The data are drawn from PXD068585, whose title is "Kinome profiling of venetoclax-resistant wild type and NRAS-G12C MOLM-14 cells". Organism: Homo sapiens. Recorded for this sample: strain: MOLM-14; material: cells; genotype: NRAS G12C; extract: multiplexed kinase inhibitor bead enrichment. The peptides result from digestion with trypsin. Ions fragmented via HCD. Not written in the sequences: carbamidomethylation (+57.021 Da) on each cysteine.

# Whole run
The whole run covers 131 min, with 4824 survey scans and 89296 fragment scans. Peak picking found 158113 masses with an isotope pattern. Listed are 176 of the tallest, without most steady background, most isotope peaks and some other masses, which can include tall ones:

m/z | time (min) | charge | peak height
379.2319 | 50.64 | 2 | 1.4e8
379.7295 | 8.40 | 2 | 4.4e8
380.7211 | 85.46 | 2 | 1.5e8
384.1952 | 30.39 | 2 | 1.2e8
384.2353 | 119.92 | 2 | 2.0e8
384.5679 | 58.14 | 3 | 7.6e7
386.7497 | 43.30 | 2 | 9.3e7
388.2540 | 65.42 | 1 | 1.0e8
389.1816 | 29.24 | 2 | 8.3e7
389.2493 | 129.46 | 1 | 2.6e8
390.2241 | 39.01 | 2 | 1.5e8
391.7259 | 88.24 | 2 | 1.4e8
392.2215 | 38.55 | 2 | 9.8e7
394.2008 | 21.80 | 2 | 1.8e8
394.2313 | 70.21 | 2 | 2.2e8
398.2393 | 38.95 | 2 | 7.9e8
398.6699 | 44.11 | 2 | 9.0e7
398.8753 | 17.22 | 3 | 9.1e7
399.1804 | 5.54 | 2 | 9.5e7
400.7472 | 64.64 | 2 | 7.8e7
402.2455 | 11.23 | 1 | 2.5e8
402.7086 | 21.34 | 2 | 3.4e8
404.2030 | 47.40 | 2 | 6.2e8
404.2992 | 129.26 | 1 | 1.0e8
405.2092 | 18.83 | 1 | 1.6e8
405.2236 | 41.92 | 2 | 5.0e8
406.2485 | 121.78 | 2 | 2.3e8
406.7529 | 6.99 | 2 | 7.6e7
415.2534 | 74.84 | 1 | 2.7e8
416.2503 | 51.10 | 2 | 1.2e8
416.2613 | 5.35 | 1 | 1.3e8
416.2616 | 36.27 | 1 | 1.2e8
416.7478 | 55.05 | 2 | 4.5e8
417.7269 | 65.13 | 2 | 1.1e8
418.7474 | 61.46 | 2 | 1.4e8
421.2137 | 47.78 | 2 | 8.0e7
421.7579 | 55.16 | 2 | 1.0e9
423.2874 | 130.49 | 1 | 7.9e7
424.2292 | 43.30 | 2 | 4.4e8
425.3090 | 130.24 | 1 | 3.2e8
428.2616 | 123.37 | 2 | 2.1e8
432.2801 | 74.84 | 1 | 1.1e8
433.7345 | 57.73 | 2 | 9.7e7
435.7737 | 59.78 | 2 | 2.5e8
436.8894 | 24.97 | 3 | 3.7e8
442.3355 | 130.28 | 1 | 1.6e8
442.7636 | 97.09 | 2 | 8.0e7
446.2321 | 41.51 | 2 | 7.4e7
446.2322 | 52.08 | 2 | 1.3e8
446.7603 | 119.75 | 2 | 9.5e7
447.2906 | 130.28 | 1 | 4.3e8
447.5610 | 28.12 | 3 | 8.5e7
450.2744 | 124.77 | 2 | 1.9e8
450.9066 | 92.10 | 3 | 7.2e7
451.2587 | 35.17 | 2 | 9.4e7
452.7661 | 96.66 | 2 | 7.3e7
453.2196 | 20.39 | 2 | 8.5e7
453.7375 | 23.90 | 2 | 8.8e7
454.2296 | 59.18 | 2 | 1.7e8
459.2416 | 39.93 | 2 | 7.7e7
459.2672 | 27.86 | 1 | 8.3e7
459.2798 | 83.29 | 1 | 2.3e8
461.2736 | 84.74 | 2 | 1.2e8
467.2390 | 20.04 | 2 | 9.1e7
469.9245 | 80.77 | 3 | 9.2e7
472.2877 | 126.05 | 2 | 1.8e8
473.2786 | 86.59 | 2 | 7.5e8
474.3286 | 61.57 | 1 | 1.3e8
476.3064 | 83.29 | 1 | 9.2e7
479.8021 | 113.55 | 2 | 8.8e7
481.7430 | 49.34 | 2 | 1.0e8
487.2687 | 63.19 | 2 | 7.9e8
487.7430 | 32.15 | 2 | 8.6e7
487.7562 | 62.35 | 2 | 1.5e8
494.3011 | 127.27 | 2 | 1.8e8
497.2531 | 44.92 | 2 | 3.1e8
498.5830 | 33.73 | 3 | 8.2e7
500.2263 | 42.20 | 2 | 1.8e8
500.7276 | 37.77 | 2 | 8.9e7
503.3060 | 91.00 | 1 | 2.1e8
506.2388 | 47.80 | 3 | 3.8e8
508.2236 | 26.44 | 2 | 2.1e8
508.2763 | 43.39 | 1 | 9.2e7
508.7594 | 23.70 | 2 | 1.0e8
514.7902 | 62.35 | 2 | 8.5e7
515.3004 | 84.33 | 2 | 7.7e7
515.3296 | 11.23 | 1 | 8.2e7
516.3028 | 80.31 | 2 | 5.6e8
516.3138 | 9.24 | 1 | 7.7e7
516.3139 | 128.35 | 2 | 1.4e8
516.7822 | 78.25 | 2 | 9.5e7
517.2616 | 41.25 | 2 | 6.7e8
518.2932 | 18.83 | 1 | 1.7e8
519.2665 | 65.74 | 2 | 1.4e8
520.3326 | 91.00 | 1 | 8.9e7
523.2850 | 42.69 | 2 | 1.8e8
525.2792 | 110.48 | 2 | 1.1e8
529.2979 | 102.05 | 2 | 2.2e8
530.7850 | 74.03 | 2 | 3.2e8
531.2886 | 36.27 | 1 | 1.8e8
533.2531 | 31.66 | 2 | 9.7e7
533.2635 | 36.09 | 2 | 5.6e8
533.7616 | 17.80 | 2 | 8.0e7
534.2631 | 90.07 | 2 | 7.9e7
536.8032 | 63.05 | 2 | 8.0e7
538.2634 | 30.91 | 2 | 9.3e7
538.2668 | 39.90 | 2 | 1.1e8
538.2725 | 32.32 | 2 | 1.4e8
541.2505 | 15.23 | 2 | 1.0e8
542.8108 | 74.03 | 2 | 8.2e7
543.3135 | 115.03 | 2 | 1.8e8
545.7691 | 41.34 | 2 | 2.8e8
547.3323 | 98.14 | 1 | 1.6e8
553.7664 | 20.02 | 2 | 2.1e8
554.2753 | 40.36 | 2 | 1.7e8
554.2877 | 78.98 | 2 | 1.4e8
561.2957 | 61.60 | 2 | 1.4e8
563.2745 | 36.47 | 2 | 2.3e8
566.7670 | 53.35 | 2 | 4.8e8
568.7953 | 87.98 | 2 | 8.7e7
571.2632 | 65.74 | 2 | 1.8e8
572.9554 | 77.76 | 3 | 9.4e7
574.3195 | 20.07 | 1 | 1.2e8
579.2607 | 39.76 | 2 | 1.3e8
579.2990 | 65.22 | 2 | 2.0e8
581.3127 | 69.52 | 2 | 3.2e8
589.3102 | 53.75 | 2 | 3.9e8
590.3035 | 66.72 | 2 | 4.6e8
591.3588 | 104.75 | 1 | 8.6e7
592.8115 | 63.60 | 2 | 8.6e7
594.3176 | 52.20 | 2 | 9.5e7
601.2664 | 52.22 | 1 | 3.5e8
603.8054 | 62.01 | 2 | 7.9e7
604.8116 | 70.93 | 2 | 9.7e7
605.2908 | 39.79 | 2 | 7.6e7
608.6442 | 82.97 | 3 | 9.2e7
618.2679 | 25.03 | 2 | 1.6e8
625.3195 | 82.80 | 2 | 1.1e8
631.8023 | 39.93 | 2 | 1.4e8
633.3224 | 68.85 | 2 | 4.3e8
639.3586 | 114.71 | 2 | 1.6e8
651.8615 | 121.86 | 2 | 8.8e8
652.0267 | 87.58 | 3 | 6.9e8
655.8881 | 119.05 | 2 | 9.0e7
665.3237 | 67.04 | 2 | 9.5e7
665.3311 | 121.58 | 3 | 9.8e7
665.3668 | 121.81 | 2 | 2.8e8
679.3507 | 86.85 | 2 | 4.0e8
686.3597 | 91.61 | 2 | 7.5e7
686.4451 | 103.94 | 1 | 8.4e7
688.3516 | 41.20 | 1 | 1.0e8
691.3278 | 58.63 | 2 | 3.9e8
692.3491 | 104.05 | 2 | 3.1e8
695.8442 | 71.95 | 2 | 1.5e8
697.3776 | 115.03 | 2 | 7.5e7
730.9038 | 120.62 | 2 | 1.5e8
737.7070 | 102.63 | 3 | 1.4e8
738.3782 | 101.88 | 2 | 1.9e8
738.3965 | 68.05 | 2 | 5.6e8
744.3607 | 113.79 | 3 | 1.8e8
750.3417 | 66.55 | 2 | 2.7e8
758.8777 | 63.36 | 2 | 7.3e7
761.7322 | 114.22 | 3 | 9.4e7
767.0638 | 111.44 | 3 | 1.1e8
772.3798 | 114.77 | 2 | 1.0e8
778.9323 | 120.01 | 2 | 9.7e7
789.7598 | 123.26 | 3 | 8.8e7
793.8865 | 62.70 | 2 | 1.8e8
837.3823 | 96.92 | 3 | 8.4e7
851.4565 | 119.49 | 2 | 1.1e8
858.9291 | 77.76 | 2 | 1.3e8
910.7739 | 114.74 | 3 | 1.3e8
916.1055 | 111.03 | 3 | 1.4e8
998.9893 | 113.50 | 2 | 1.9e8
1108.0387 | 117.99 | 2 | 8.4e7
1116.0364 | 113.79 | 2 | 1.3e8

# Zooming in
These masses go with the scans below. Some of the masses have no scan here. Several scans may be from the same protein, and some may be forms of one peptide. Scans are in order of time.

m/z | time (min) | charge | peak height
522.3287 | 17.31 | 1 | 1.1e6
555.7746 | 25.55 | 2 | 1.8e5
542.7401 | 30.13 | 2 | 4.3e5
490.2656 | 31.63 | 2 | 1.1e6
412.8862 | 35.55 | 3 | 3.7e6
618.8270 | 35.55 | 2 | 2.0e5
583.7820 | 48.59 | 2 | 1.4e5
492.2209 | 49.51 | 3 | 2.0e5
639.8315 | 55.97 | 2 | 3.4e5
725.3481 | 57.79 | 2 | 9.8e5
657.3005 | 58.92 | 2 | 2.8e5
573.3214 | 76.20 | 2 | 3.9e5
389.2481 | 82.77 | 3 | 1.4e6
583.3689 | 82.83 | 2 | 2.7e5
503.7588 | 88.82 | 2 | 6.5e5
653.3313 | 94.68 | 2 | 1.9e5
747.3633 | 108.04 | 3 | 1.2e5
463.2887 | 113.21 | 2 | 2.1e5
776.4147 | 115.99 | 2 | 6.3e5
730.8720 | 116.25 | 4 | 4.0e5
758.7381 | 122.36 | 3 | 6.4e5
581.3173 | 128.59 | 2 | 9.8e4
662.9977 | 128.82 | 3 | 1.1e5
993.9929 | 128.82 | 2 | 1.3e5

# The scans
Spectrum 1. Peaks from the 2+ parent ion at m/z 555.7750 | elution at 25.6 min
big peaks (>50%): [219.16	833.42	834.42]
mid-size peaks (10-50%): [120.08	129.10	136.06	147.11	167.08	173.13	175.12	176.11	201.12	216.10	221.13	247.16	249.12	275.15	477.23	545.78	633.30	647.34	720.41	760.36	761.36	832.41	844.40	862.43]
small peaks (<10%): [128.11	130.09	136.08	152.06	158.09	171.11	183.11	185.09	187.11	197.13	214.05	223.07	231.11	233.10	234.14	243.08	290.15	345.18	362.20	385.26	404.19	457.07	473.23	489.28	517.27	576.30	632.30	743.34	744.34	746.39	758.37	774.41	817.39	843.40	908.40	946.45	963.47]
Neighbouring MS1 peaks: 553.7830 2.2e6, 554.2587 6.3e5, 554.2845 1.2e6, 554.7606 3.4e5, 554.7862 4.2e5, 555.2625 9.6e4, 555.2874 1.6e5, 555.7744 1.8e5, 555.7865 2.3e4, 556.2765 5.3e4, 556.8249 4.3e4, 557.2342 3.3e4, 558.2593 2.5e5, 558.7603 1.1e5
Peak annotations:
- 120.08: imm. F
- 221.13: a2
- 862.43: y8
- 129.10: y1-H2O
- 647.34: y6
- 477.23: y4
- 147.11: y1
- 249.12: b2
- 231.11: b2-H2O
- 576.30: y5
- 758.37: y7-NH3
- 963.47: y9
- 234.14: y2
- 130.09: y1-NH3
- 345.18: y3-NH3
- 362.20: y3
- 946.45: y9-NH3
Top candidate: FTSQAVDQSK, 99%

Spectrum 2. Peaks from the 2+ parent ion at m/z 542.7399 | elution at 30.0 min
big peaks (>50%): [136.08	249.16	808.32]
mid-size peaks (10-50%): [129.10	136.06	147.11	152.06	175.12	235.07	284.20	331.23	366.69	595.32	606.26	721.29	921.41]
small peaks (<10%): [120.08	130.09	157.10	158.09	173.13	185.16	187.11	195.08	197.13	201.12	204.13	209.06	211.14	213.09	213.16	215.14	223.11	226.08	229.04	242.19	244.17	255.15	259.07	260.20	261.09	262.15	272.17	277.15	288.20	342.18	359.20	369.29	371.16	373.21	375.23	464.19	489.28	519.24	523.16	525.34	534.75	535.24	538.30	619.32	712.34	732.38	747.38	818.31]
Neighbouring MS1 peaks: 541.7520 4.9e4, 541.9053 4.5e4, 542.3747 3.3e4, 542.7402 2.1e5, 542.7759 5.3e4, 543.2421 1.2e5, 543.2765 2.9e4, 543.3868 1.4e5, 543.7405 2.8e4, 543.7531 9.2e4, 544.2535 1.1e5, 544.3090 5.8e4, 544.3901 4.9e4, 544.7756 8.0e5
Peak annotations:
- 136.08: imm. Y
- 808.32: y7
- 249.16: a2
- 606.26: y5
- 921.41: y8
- 721.29: y6
- 175.12: y1
- 272.17: y2
- 277.15: b2
- 255.15: y2-NH3
- 201.12: int(LS)
- 519.24: y4
- 158.09: y1-NH3
- 173.13: int(LS-CO)
- 342.18: y3-NH3
- 359.20: y3
Top candidate: YLSDSCSPR, 99%

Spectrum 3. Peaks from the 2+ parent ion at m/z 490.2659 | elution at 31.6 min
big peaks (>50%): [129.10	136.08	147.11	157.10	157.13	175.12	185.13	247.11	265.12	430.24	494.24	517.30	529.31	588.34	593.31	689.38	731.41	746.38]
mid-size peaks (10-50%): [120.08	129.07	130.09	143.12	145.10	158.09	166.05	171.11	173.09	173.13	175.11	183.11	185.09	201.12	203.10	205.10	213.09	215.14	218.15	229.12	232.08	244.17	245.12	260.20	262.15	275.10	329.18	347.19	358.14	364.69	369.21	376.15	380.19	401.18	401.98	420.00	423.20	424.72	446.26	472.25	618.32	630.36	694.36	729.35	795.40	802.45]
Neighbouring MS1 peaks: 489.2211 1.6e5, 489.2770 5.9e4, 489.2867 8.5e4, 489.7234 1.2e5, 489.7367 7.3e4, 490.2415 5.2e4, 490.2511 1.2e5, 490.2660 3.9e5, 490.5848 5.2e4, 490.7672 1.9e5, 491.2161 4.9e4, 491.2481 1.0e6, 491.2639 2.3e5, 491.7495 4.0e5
Peak annotations:
- 175.12: y1
- 157.13: a2
- 185.13: b2
- 494.24: y4
- 731.41: y7-CH4SO
- 430.24: y4-CH4SO
- 593.31: y5
- 529.31: y5-CH4SO
- 630.36: y6-CH4SO
- 795.40: y7
- 694.36: y6
- 369.21: b4-H2O
- 158.09: y1-NH3
- 423.20: y3
- 424.72: y8-H2O^2+
Top candidate: LATTVATM[Oxidation]R, 99%
Likely also present: EYTAAVEAK (2+), giving y1 147.11, y2 218.15, y3 347.19, y4 446.26, y5 517.30, y6 588.34, y7 689.38

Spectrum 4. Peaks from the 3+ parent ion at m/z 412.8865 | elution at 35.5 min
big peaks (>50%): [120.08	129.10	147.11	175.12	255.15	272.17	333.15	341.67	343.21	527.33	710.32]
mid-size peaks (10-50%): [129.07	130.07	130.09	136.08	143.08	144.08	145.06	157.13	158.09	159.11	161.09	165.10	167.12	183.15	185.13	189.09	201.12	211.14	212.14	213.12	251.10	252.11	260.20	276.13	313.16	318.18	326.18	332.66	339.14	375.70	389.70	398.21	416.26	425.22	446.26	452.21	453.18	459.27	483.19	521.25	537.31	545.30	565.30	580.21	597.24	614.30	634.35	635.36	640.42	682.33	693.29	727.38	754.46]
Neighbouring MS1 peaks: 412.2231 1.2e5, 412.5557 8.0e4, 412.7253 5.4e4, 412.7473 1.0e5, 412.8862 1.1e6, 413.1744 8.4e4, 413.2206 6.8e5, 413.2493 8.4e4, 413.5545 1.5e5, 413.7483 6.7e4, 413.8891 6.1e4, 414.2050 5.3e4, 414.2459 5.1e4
Peak annotations:
- 255.15: y2-NH3
- 175.12: y1
- 527.33: y5
- 272.17: y2
- 343.21: y3
- 710.32: b7
- 597.24: b6
- 145.06: b2
- 754.46: y7
- 640.42: y6
- 453.18: int(SNHN)
- 693.29: b7-NH3
- 446.26: y8^2+
- 682.33: a7
- 158.09: y1-NH3
- 326.18: y3-NH3
- 580.21: b6-NH3
- 339.14: int(SNH)
- 483.19: b5
Top candidate: GSSNHNLLAAPR, 99%

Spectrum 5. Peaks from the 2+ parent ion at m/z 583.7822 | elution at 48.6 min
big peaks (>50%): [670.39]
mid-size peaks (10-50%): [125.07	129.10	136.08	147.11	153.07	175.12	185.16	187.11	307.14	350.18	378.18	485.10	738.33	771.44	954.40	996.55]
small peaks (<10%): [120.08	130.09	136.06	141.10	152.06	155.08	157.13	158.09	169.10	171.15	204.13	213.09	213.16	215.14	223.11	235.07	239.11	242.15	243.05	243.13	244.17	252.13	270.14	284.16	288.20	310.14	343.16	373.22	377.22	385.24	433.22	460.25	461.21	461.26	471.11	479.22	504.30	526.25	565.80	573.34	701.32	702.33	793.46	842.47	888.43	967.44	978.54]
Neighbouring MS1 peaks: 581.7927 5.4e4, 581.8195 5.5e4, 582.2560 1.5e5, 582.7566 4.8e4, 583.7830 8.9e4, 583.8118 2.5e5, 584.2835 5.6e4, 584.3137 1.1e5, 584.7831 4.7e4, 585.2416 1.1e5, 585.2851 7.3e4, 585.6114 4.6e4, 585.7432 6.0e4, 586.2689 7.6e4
Peak annotations:
- 185.16: a2
- 129.10: y1-H2O
- 136.08: imm. Y
- 147.11: y1
- 738.33: y6
- 954.40: y8
- 130.09: y1-NH3
- 213.16: b2
- 526.25: y4
Top candidate: LVDTPDYSEK, 60%

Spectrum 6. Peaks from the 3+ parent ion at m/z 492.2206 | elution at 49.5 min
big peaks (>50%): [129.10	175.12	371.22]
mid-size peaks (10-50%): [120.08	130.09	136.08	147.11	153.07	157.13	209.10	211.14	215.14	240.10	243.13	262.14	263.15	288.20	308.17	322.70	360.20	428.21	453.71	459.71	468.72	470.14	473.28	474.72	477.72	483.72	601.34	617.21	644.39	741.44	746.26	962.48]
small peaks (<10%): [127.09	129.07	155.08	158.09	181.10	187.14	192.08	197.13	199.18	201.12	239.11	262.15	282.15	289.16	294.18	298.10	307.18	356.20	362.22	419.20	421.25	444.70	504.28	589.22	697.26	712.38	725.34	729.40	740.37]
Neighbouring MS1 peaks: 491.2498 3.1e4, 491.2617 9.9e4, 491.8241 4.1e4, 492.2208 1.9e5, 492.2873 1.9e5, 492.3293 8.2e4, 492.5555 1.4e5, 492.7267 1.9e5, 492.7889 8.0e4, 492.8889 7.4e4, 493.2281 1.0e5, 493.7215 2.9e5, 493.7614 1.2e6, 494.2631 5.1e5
Peak annotations:
- 175.12: y1
- 120.08: imm. F
- 473.28: y4
- 617.21: b5
- 360.20: y3
- 470.14: b4
- 601.34: y5
- 746.26: b6
- 289.16: y2
- 589.22: a5
- 298.10: b2
- 158.09: y1-NH3
- 729.40: y6
- 712.38: y6-NH3
Top candidate: HCGDFEQQLANR, 99%

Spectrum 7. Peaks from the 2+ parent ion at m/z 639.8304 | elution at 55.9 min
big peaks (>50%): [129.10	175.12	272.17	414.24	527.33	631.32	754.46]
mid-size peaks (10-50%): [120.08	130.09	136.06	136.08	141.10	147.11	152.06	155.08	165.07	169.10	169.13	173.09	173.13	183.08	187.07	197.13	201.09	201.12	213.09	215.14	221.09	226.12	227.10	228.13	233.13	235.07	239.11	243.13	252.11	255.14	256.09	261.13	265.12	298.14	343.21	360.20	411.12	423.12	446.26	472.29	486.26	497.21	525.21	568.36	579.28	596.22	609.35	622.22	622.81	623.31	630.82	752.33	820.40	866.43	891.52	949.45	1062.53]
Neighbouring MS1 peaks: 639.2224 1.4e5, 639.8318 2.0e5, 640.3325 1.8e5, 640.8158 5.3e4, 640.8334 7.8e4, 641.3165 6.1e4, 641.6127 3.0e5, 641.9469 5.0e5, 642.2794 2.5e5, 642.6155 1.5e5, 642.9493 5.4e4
Compared with scan 4, this peptide measures about 42.01 Da heavier. Shared peaks include that scan's y1, y2, y3, y5, y7 and y8^2+. Shifted by that mass: that scan's b2 to 187.07, b5 to 525.21, b7 to 752.33.
Peak annotations:
- 754.46: y7
- 631.32: p-NH3^2+
- 272.17: y2
- 175.12: y1
- 527.33: y5
- 414.24: y4
- 255.14: y2-NH3
- 343.21: y3
- 891.52: y8
- 446.26: y8^2+
- 752.33: b7
- 525.21: b5
- 256.09: b3-H2O
- 630.82: p-H2O^2+
- 497.21: a5
- 187.07: b2
- 622.22: b6-NH3
Top candidate: [Acetyl]-GSSNHNLLAAPR, 90%

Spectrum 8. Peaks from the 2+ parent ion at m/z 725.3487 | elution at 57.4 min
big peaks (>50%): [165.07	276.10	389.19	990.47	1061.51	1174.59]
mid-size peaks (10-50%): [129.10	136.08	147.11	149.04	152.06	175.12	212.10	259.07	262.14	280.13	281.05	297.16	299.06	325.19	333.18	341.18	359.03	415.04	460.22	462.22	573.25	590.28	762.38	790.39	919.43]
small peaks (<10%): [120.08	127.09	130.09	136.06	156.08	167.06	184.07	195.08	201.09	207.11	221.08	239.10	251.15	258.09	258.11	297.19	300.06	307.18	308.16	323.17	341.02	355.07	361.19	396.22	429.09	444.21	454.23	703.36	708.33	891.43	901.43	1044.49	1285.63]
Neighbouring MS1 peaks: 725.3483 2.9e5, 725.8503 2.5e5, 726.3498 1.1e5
Peak annotations:
- 276.10: b2
- 1061.51: y10
- 389.19: b3
- 990.47: y9
- 1174.59: y11
- 790.39: y7
- 325.19: b3-CH4SO
- 919.43: y8
- 259.07: b2-NH3
- 462.22: y4
- 212.10: b2-CH4SO
- 590.28: y5
- 129.10: y1-H2O
- 460.22: b4
- 147.11: y1
- 333.18: y3
- 262.14: y2
- 573.25: y5-NH3
- 703.36: y6
- 130.09: y1-NH3
- 258.09: b2-H2O
- 1285.63: y12-NH3
- 444.21: y4-H2O
- 901.43: y8-H2O
- 201.09: int(AE)
- 396.22: b4-CH4SO
- 361.19: a3
- 1044.49: y10-NH3
- 258.11: int(QE)
Top candidate: M[Oxidation]QLAAESLQEADK, 99%

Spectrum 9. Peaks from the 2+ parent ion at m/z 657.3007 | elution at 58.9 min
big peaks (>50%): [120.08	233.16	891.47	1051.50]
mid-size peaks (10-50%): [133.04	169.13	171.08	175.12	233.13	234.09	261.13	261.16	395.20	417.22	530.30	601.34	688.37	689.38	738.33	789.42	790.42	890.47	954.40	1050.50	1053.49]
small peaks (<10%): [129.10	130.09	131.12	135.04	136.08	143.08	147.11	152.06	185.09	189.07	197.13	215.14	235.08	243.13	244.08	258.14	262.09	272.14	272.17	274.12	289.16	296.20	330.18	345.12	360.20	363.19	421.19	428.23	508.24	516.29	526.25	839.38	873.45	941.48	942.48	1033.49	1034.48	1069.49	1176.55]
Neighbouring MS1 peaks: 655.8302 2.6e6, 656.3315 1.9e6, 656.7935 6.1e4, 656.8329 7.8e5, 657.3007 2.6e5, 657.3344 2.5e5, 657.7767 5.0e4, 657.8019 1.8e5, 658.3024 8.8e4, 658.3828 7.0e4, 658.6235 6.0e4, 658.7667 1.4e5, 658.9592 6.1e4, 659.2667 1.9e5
Peak annotations:
- 233.13: a2
- 954.40: y8
- 261.13: b2
- 738.33: y6
- 136.08: imm. Y
- 129.10: y1-H2O
- 360.20: b3
- 526.25: y4
- 147.11: y1
- 839.38: y7
- 508.24: y4-H2O
- 363.19: y3
- 197.13: b2-CH4SO
- 130.09: y1-NH3
- 296.20: b3-CH4SO
- 258.14: y2-H2O
Top candidate: M[Oxidation]LVDTPDYSEK, 90%

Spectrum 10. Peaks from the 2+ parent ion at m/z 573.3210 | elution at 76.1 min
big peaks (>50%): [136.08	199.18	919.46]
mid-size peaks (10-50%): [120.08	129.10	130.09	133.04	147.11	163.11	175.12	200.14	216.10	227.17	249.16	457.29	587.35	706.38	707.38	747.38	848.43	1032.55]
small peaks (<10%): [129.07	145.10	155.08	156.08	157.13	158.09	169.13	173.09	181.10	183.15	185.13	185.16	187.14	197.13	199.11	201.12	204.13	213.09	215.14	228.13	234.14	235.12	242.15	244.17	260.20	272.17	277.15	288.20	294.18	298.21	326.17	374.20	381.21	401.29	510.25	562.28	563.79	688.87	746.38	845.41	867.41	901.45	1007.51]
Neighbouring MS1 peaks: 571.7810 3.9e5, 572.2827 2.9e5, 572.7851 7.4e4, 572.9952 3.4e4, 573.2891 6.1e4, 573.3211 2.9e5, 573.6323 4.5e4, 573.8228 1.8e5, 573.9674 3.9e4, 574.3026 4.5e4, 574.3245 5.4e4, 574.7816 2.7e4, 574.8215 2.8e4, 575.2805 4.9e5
Peak annotations:
- 919.46: y8
- 199.18: a2
- 227.17: b2
- 175.12: y1
- 848.43: y7
- 747.38: y6
- 133.04: imm. C(cam)
- 587.35: y5
- 1032.55: y9
- 901.45: y8-H2O
- 298.21: b3
- 157.13: int(IA-CO)
- 173.09: int(AT)
- 288.20: y2
- 158.09: y1-NH3
- 155.08: int(AT-H2O)
- 401.29: y3
- 185.13: int(IA)
- 374.20: y6^2+
- 145.10: int(AT-CO)
- 294.18: y5^2+
Top candidate: IIATCGELLR, 99%

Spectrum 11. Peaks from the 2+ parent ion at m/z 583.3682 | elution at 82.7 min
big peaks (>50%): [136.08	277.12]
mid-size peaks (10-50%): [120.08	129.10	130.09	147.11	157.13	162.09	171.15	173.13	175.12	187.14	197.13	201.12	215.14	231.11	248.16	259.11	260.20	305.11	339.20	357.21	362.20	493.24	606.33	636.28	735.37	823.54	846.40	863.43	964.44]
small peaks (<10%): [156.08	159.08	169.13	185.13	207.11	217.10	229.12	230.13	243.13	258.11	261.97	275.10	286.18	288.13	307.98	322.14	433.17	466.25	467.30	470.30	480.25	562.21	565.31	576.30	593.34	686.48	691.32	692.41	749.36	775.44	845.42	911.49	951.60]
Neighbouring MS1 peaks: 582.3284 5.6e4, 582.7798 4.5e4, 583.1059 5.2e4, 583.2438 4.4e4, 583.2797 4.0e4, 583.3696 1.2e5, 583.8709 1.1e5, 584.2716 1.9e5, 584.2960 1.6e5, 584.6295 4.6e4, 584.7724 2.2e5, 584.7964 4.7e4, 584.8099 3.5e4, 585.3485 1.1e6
Peak annotations:
- 147.11: y1
- 129.10: y1-H2O
- 187.14: a2
- 130.09: y1-NH3
- 215.14: b2
- 823.54: y7
- 260.20: y2
- 197.13: b2-H2O
- 686.48: y6
- 467.30: y8-H2O^2+
- 951.60: y8
- 480.25: b4
- 692.41: b6
- 593.34: b5
- 775.44: b7-H2O
Top candidate: TLQHIVTLLK, 99%

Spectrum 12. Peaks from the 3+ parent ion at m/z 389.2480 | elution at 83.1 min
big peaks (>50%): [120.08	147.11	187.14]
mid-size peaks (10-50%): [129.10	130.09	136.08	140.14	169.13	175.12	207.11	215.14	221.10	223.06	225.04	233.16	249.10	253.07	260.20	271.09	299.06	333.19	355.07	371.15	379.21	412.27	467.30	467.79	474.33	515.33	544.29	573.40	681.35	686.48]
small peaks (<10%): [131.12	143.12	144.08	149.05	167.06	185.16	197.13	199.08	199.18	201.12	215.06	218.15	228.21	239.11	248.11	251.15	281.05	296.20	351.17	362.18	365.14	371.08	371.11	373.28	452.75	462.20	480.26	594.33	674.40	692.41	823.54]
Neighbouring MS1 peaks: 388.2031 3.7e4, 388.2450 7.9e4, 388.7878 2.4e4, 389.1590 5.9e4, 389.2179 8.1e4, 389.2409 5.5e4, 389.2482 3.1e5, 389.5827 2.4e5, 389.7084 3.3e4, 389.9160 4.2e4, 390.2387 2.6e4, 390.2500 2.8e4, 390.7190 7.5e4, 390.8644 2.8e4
The same neutral mass as scan 11, at another charge and at about the same time. Shared peaks include that scan's b2, b4, b6, y1, y2, y6 and y7.
Peak annotations:
- 187.14: y3^2+
- 147.11: y1
- 129.10: y1-H2O
- 130.09: y1-NH3
- 467.79: y8-NH3^2+
- 467.30: y8-H2O^2+
- 260.20: y2
- 686.48: y6
- 215.14: b2
- 573.40: y5
- 474.33: y4
- 412.27: y7^2+
- 379.21: int(LQH)
- 823.54: y7
- 674.40: b6-H2O
- 480.26: b4
- 197.13: b2-H2O
- 373.28: y3
- 692.41: b6
Top candidate: TLQHIVTLLK, 99%

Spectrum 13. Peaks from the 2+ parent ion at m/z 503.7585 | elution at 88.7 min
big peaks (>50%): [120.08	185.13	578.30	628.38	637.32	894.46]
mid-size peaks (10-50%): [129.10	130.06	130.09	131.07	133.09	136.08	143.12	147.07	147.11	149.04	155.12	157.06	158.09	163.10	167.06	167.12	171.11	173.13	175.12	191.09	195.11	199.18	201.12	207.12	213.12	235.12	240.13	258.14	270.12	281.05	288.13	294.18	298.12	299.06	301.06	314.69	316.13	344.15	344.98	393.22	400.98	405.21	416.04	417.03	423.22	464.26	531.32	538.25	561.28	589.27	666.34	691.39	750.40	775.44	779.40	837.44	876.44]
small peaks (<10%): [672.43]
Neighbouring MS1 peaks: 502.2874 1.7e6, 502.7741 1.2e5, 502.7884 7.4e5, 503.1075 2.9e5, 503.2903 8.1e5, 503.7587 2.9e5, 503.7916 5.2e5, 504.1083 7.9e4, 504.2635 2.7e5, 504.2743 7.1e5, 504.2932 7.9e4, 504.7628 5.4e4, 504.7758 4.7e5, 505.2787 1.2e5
Peak annotations:
- 120.08: imm. F
- 578.30: y5
- 691.39: y6
- 175.12: y1
- 288.13: a2
- 464.26: y4
- 393.22: y3
- 298.12: b2-H2O
- 561.28: y5-NH3
- 316.13: b2
- 158.09: y1-NH3
Top candidate: EWINAAFR, 99%
Likely also present: LGSLVDEFK (2+), giving y1 147.11, b2 171.11, b3 258.14, y2 294.18, y3 423.22, y4 538.25, y5 637.32, y6 750.40, y7 837.44, y8 894.46

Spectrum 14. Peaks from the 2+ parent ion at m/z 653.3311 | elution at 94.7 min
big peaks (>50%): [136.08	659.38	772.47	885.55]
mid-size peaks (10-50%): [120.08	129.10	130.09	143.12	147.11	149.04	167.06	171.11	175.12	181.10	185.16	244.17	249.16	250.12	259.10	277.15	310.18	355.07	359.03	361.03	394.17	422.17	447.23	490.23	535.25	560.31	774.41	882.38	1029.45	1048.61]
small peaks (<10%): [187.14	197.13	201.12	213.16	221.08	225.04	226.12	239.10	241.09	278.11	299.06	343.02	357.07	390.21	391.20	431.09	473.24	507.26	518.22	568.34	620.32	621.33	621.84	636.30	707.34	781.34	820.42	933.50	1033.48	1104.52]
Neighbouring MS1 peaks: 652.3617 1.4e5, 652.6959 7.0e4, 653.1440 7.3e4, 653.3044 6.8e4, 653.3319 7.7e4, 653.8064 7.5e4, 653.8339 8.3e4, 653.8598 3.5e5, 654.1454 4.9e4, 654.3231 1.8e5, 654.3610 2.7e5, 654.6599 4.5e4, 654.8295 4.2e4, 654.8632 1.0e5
Peak annotations:
- 136.08: imm. Y
- 129.10: y1-H2O
- 147.11: y1
- 130.09: y1-NH3
- 310.18: y2
- 181.10: b2-CH4SO
- 621.84: p-CH4SO^2+ isotope
- 820.42: y6
- 933.50: y7
- 707.34: y5
- 621.33: p-CH4SO^2+
- 473.24: y3
- 636.30: y4
Top candidate: M[Oxidation]PQLLAYYYK, 99%

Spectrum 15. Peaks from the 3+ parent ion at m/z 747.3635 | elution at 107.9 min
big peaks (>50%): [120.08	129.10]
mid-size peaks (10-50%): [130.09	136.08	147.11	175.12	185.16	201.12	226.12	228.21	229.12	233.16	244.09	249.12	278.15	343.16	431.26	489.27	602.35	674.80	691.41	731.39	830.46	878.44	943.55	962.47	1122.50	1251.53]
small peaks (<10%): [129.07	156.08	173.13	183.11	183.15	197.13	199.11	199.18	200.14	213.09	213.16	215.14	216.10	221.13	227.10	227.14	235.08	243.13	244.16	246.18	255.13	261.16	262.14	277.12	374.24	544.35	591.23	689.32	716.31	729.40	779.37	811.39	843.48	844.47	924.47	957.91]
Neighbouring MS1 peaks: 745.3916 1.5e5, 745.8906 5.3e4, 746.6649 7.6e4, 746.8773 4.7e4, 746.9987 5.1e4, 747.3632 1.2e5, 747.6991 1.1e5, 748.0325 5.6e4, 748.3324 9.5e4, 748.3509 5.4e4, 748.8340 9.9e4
Peak annotations:
- 120.08: imm. F
- 129.10: y1-H2O
- 147.11: y1
- 943.55: y8
- 731.39: y6
- 830.46: y7
- 130.09: y1-NH3
- 343.16: int(DQV)
- 249.12: a2
- 489.27: y4
- 602.35: y5
- 277.12: b2
- 246.18: y2
- 374.24: y3
Top candidate: FEQDTSQSM[Oxidation]QVLVEIDQVK, 99%

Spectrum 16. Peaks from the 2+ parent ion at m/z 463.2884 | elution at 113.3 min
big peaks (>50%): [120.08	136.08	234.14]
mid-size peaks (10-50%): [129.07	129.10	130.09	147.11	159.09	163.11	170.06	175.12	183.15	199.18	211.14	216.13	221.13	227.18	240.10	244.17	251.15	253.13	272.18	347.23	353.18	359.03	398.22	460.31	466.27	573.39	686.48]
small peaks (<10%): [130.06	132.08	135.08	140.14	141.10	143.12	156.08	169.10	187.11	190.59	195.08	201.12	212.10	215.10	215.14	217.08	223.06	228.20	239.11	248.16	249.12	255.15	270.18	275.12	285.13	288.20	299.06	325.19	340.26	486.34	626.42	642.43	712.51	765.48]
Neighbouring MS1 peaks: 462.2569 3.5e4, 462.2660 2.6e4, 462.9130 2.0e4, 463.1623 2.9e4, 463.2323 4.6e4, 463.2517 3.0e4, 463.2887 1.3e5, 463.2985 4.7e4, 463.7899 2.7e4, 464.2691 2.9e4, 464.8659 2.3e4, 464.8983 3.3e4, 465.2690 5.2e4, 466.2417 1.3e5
Peak annotations:
- 234.14: y2
- 353.18: b3
- 240.10: b2
- 129.10: y1-H2O
- 460.31: y4
- 147.11: y1
- 347.23: y3
- 130.09: y1-NH3
- 573.39: y5
- 466.27: b4
- 686.48: y6
- 216.13: y2-H2O
- 325.19: a3
- 340.26: int(LLL)
- 212.10: a2
Top candidate: [Gln->pyro-Glu]-QQLLLISK, 99%

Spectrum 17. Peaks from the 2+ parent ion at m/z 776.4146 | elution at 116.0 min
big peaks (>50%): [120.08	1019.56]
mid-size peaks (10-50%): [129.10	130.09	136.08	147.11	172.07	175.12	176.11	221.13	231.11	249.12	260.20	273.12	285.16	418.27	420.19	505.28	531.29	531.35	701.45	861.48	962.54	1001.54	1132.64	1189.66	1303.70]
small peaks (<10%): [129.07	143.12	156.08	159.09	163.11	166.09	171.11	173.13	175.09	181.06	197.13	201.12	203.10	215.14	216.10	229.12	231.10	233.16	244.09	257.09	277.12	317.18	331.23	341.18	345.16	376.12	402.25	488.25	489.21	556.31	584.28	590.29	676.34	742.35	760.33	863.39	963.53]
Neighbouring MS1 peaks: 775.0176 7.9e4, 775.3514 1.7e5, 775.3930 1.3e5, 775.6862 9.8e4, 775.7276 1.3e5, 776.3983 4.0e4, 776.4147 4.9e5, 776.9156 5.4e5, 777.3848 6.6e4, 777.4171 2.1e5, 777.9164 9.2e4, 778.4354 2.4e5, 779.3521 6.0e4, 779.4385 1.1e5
Peak annotations:
- 120.08: imm. F
- 1019.56: y10
- 221.13: a2
- 147.11: y1
- 129.10: y1-H2O
- 418.27: y4
- 1189.66: y12
- 420.19: b4
- 861.48: y8
- 249.12: b2
- 531.35: y5
- 172.07: int(NG)
- 285.16: int(NGL)
- 273.12: int(TNG)
- 701.45: y7
- 130.09: y1-NH3
- 231.11: b2-H2O
- 1001.54: y10-H2O
- 1132.64: y11
- 1303.70: y13
- 260.20: y2
- 216.10: int(TN)
- 331.23: y3
- 201.12: int(LS)
- 590.29: b6
- 345.16: b3-H2O
- 143.12: int(GL-CO)
- 173.13: int(LS-CO)
- 171.11: int(GL)
Top candidate: FTNGLGTCGLLSALK, 99%

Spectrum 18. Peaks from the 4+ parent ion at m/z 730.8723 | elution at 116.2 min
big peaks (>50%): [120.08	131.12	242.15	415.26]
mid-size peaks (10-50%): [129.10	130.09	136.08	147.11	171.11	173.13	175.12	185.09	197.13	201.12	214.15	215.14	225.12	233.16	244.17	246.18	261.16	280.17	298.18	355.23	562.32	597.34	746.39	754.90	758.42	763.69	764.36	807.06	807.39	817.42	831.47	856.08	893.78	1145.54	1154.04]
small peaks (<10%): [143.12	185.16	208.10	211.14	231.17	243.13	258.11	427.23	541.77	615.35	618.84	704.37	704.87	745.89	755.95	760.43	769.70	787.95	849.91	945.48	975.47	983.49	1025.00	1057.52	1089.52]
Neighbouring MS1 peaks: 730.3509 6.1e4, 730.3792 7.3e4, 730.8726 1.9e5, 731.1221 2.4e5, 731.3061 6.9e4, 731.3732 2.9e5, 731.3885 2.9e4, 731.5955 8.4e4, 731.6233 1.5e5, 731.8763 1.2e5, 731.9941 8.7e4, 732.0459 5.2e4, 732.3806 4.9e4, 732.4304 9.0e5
Peak annotations:
- 242.15: b2
- 120.08: imm. F
- 129.10: y1-H2O
- 147.11: y1
- 225.12: b2-NH3
- 244.17: y2
- 807.39: y21^3+ isotope
- 746.39: y6
- 355.23: b3
- 214.15: a2
- 856.08: y22^3+
- 817.42: y7
- 130.09: y1-NH3
- 893.78: y23^3+
- 807.06: y21^3+
- 975.47: y17^2+
- 1025.00: y18^2+
- 541.77: y9^2+
- 945.48: y8
- 1057.52: y19-CH4SO^2+
- 849.91: y15^2+
- 1089.52: y19^2+
Top candidate: LQLFIQEVNHAVEETSHQALQNM[Oxidation]PK, 99%

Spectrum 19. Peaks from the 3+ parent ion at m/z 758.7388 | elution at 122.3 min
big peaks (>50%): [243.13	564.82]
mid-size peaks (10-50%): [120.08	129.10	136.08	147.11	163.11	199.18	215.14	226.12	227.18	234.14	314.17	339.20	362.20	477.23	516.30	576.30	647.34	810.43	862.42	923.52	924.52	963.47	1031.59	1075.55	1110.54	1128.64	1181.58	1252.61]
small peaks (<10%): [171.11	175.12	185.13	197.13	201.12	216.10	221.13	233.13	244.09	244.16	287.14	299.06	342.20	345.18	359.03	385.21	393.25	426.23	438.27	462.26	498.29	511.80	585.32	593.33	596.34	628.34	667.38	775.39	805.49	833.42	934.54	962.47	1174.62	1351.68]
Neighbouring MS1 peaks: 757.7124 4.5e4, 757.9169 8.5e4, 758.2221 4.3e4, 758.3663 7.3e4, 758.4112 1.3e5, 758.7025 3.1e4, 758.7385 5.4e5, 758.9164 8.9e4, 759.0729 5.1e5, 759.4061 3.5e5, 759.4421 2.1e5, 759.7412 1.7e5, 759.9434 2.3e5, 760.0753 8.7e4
Against scan 1, this peptide measures about 1163.66 Da heavier. Shared peaks include that scan's y1, y2, y3, y4, y5, y6, y8 and y9.
Peak annotations:
- 243.13: b2
- 120.08: imm. F
- 215.14: a2
- 314.17: b3
- 963.47: y9
- 862.42: y8
- 477.23: y4
- 226.12: int(PQ)
- 810.43: b8
- 1252.61: y12
- 1110.54: y10
- 647.34: y6
- 576.30: y5
- 1181.58: y11
- 339.20: int(PQI)
- 234.14: y2
- 129.10: y1-H2O
- 147.11: y1
- 923.52: b9
- 362.20: y3
- 585.32: b6
- 385.21: int(EALA)
- 775.39: y7
- 426.23: int(SPQI)
- 438.27: int(PQIV)
- 1351.68: y13
- 345.18: y3-NH3
- 185.13: int(AL)
- 171.11: int(VA)
- 498.29: b5
- 216.10: int(SQ)
- 287.14: int(SQA)
- 244.09: int(DQ)
Top candidate: LEALASPQIVAAFTSQAVDQSK, 99%
Likely also present: LLYPPETGLFLVR (2+), giving y1 175.12, b2 227.18, y7 805.49, y8 934.54, y9 1031.59, y10 1128.64

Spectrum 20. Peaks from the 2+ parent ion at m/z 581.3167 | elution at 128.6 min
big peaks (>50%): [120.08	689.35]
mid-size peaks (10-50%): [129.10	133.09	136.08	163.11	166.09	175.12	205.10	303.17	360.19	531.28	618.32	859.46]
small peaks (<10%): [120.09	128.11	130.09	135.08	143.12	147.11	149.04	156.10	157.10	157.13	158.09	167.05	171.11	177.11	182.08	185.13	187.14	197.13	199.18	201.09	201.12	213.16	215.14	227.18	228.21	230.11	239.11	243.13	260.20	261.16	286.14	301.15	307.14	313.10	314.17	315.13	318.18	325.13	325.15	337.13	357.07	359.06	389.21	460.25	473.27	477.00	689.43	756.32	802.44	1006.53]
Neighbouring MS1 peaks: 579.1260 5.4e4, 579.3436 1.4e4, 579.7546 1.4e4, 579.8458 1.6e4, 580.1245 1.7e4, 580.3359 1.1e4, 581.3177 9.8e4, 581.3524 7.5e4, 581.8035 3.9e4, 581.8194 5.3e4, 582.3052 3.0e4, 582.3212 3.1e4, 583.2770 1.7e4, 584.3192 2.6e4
Peak annotations:
- 120.08: imm. F
- 689.35: y7
- 360.19: b3
- 618.32: y6
- 175.12: y1
- 303.17: b2
- 859.46: y9
- 205.10: int(FG)
- 531.28: y5
- 460.25: y4
- 802.44: y8
- 128.11: a1
- 286.14: int(AVD)
- 143.12: int(GL-CO)
- 318.18: int(FGL)
- 473.27: b4
- 158.09: y1-NH3
- 156.10: b1
- 171.11: int(GL)
- 301.15: y6-NH3^2+
- 185.13: int(LA)
- 157.13: int(LA-CO)
- 230.11: int(ASA)
- 389.21: y3
- 1006.53: y10
Top candidate: [Acetyl]-LFGLASAAVDR, 90%

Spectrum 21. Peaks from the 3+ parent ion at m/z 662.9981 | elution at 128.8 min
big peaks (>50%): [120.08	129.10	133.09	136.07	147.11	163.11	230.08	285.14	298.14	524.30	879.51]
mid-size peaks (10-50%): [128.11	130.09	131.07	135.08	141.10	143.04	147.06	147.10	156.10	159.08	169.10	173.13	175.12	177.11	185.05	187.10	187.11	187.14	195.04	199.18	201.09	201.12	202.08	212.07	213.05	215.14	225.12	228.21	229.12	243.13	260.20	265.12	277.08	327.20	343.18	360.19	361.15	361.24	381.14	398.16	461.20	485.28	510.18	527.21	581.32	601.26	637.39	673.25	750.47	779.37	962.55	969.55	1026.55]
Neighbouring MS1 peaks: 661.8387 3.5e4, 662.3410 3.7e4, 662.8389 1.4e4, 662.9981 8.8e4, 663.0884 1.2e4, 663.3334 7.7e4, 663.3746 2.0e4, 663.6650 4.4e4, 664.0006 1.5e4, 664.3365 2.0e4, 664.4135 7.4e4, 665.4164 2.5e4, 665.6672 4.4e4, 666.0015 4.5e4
Peak annotations:
- 136.07: imm. Y
- 298.14: int(PAE)
- 230.08: b2
- 879.51: y7
- 524.30: y4
- 147.11: y1
- 129.10: y1-H2O
- 637.39: y5
- 750.47: y6
- 130.09: y1-NH3
- 260.20: y2
- 1026.55: y8
- 213.05: b2-NH3
- 361.24: y3
- 202.08: a2
- 527.21: b5
- 212.07: b2-H2O
- 962.55: y8-CH4SO
- 461.20: int(PAEY)
- 381.14: b4-NH3
- 398.16: b4
- 510.18: b5-NH3
Top candidate: DNPAEYASLM[Oxidation]EILYTLK, 99%

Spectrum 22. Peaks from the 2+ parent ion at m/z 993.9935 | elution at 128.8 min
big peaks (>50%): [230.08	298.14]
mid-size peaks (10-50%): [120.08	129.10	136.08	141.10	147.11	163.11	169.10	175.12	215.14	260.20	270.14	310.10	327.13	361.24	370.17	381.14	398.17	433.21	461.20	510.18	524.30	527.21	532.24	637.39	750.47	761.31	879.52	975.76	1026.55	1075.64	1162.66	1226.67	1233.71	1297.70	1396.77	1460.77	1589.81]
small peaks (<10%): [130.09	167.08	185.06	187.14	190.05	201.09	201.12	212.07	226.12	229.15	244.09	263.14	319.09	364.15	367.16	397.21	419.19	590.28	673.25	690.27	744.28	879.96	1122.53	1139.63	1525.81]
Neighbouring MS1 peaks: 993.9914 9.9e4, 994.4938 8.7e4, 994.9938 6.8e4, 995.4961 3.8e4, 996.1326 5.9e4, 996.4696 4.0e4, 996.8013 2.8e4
The same neutral mass as scan 21, at another charge and at about the same time. Recurring here: scan 21's y1, y2, y3, y4, y5, y6, y7 and y8.
Peak annotations:
- 298.14: int(PAE)
- 230.08: b2
- 169.10: int(PA)
- 327.13: b3
- 1297.70: y11
- 524.30: y4
- 398.17: b4
- 361.24: y3
- 1226.67: y10
- 1460.77: y12
- 637.39: y5
- 527.21: b5
- 147.11: y1
- 1162.66: y10-CH4SO
- 141.10: int(PA-CO)
- 1396.77: y12-CH4SO
- 1233.71: y11-CH4SO
- 381.14: b4-NH3
- 1026.55: y8
- 136.08: imm. Y
- 260.20: y2
- 510.18: b5-NH3
- 461.20: int(PAEY)
- 370.17: a4
- 879.52: y7
- 215.14: int(TL)
- 1075.64: y9-CH4SO
- 129.10: y1-H2O
- 310.10: b3-NH3
- 1589.81: y13
- 532.24: int(PAEYA)
- 750.47: y6
- 761.31: b7
- 130.09: y1-NH3
- 1525.81: y13-CH4SO
- 1139.63: y9
- 201.12: int(SL)
- 187.14: int(TL-CO)
- 364.15: int(AEY)
- 744.28: b7-NH3
- 673.25: b6-NH3
- 419.19: int(ASLM[Oxidation])
- 212.07: b2-H2O
- 690.27: b6
- 201.09: int(AE)
Top candidate: DNPAEYASLM[Oxidation]EILYTLK, 99%

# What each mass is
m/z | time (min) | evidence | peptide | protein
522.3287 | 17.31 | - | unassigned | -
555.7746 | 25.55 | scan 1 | FTSQAVDQSK | COG7
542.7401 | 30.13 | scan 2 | YLSDSCSPR | COG7
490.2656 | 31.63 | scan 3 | LATTVATM[Oxidation]R | COG7
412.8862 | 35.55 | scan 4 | GSSNHNLLAAPR | COG7
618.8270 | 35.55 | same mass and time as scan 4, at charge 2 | GSSNHNLLAAPR | COG7
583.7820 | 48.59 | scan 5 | LVDTPDYSEK (uncertain) | COG7, if the peptide is right
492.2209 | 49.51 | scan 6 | HCGDFEQQLANR | COG7
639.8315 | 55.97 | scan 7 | [Acetyl]-GSSNHNLLAAPR | COG7
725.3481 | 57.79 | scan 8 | M[Oxidation]QLAAESLQEADK | COG7
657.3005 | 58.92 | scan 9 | M[Oxidation]LVDTPDYSEK | COG7
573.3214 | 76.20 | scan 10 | IIATCGELLR | COG7
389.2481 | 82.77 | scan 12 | TLQHIVTLLK | COG7
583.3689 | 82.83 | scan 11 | TLQHIVTLLK | COG7
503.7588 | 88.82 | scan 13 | EWINAAFR | COG7
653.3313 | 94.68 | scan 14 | M[Oxidation]PQLLAYYYK | COG7
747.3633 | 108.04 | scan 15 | FEQDTSQSM[Oxidation]QVLVEIDQVK | COG7
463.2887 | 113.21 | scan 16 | [Gln->pyro-Glu]-QQLLLISK | COG7
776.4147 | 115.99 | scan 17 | FTNGLGTCGLLSALK | COG7
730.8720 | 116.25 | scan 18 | LQLFIQEVNHAVEETSHQALQNM[Oxidation]PK | COG7
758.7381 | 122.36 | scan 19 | LEALASPQIVAAFTSQAVDQSK | COG7
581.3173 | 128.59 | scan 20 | [Acetyl]-LFGLASAAVDR | COG7
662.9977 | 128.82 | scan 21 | DNPAEYASLM[Oxidation]EILYTLK | COG7
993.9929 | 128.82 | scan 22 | DNPAEYASLM[Oxidation]EILYTLK | COG7

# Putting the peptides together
- Scans 1, 2, 3, 4, 6, 7, 8, 9, 10, 11, 12, 13, 14, 15, 16, 17, 18, 19, 20, 21 and 22: 18 peptides of Conserved oligomeric Golgi complex subunit 7 (COG7, P83436). These scans cover residues 15-22, 44-68, 97-115, 118-130, 163-173, 184-205, 217-226, 398-408, 412-426, 471-492, 500-508, 538-554, 557-568, 592-599, 732-741 and 758-766 of its 770 residues. Scan 5 may belong here too.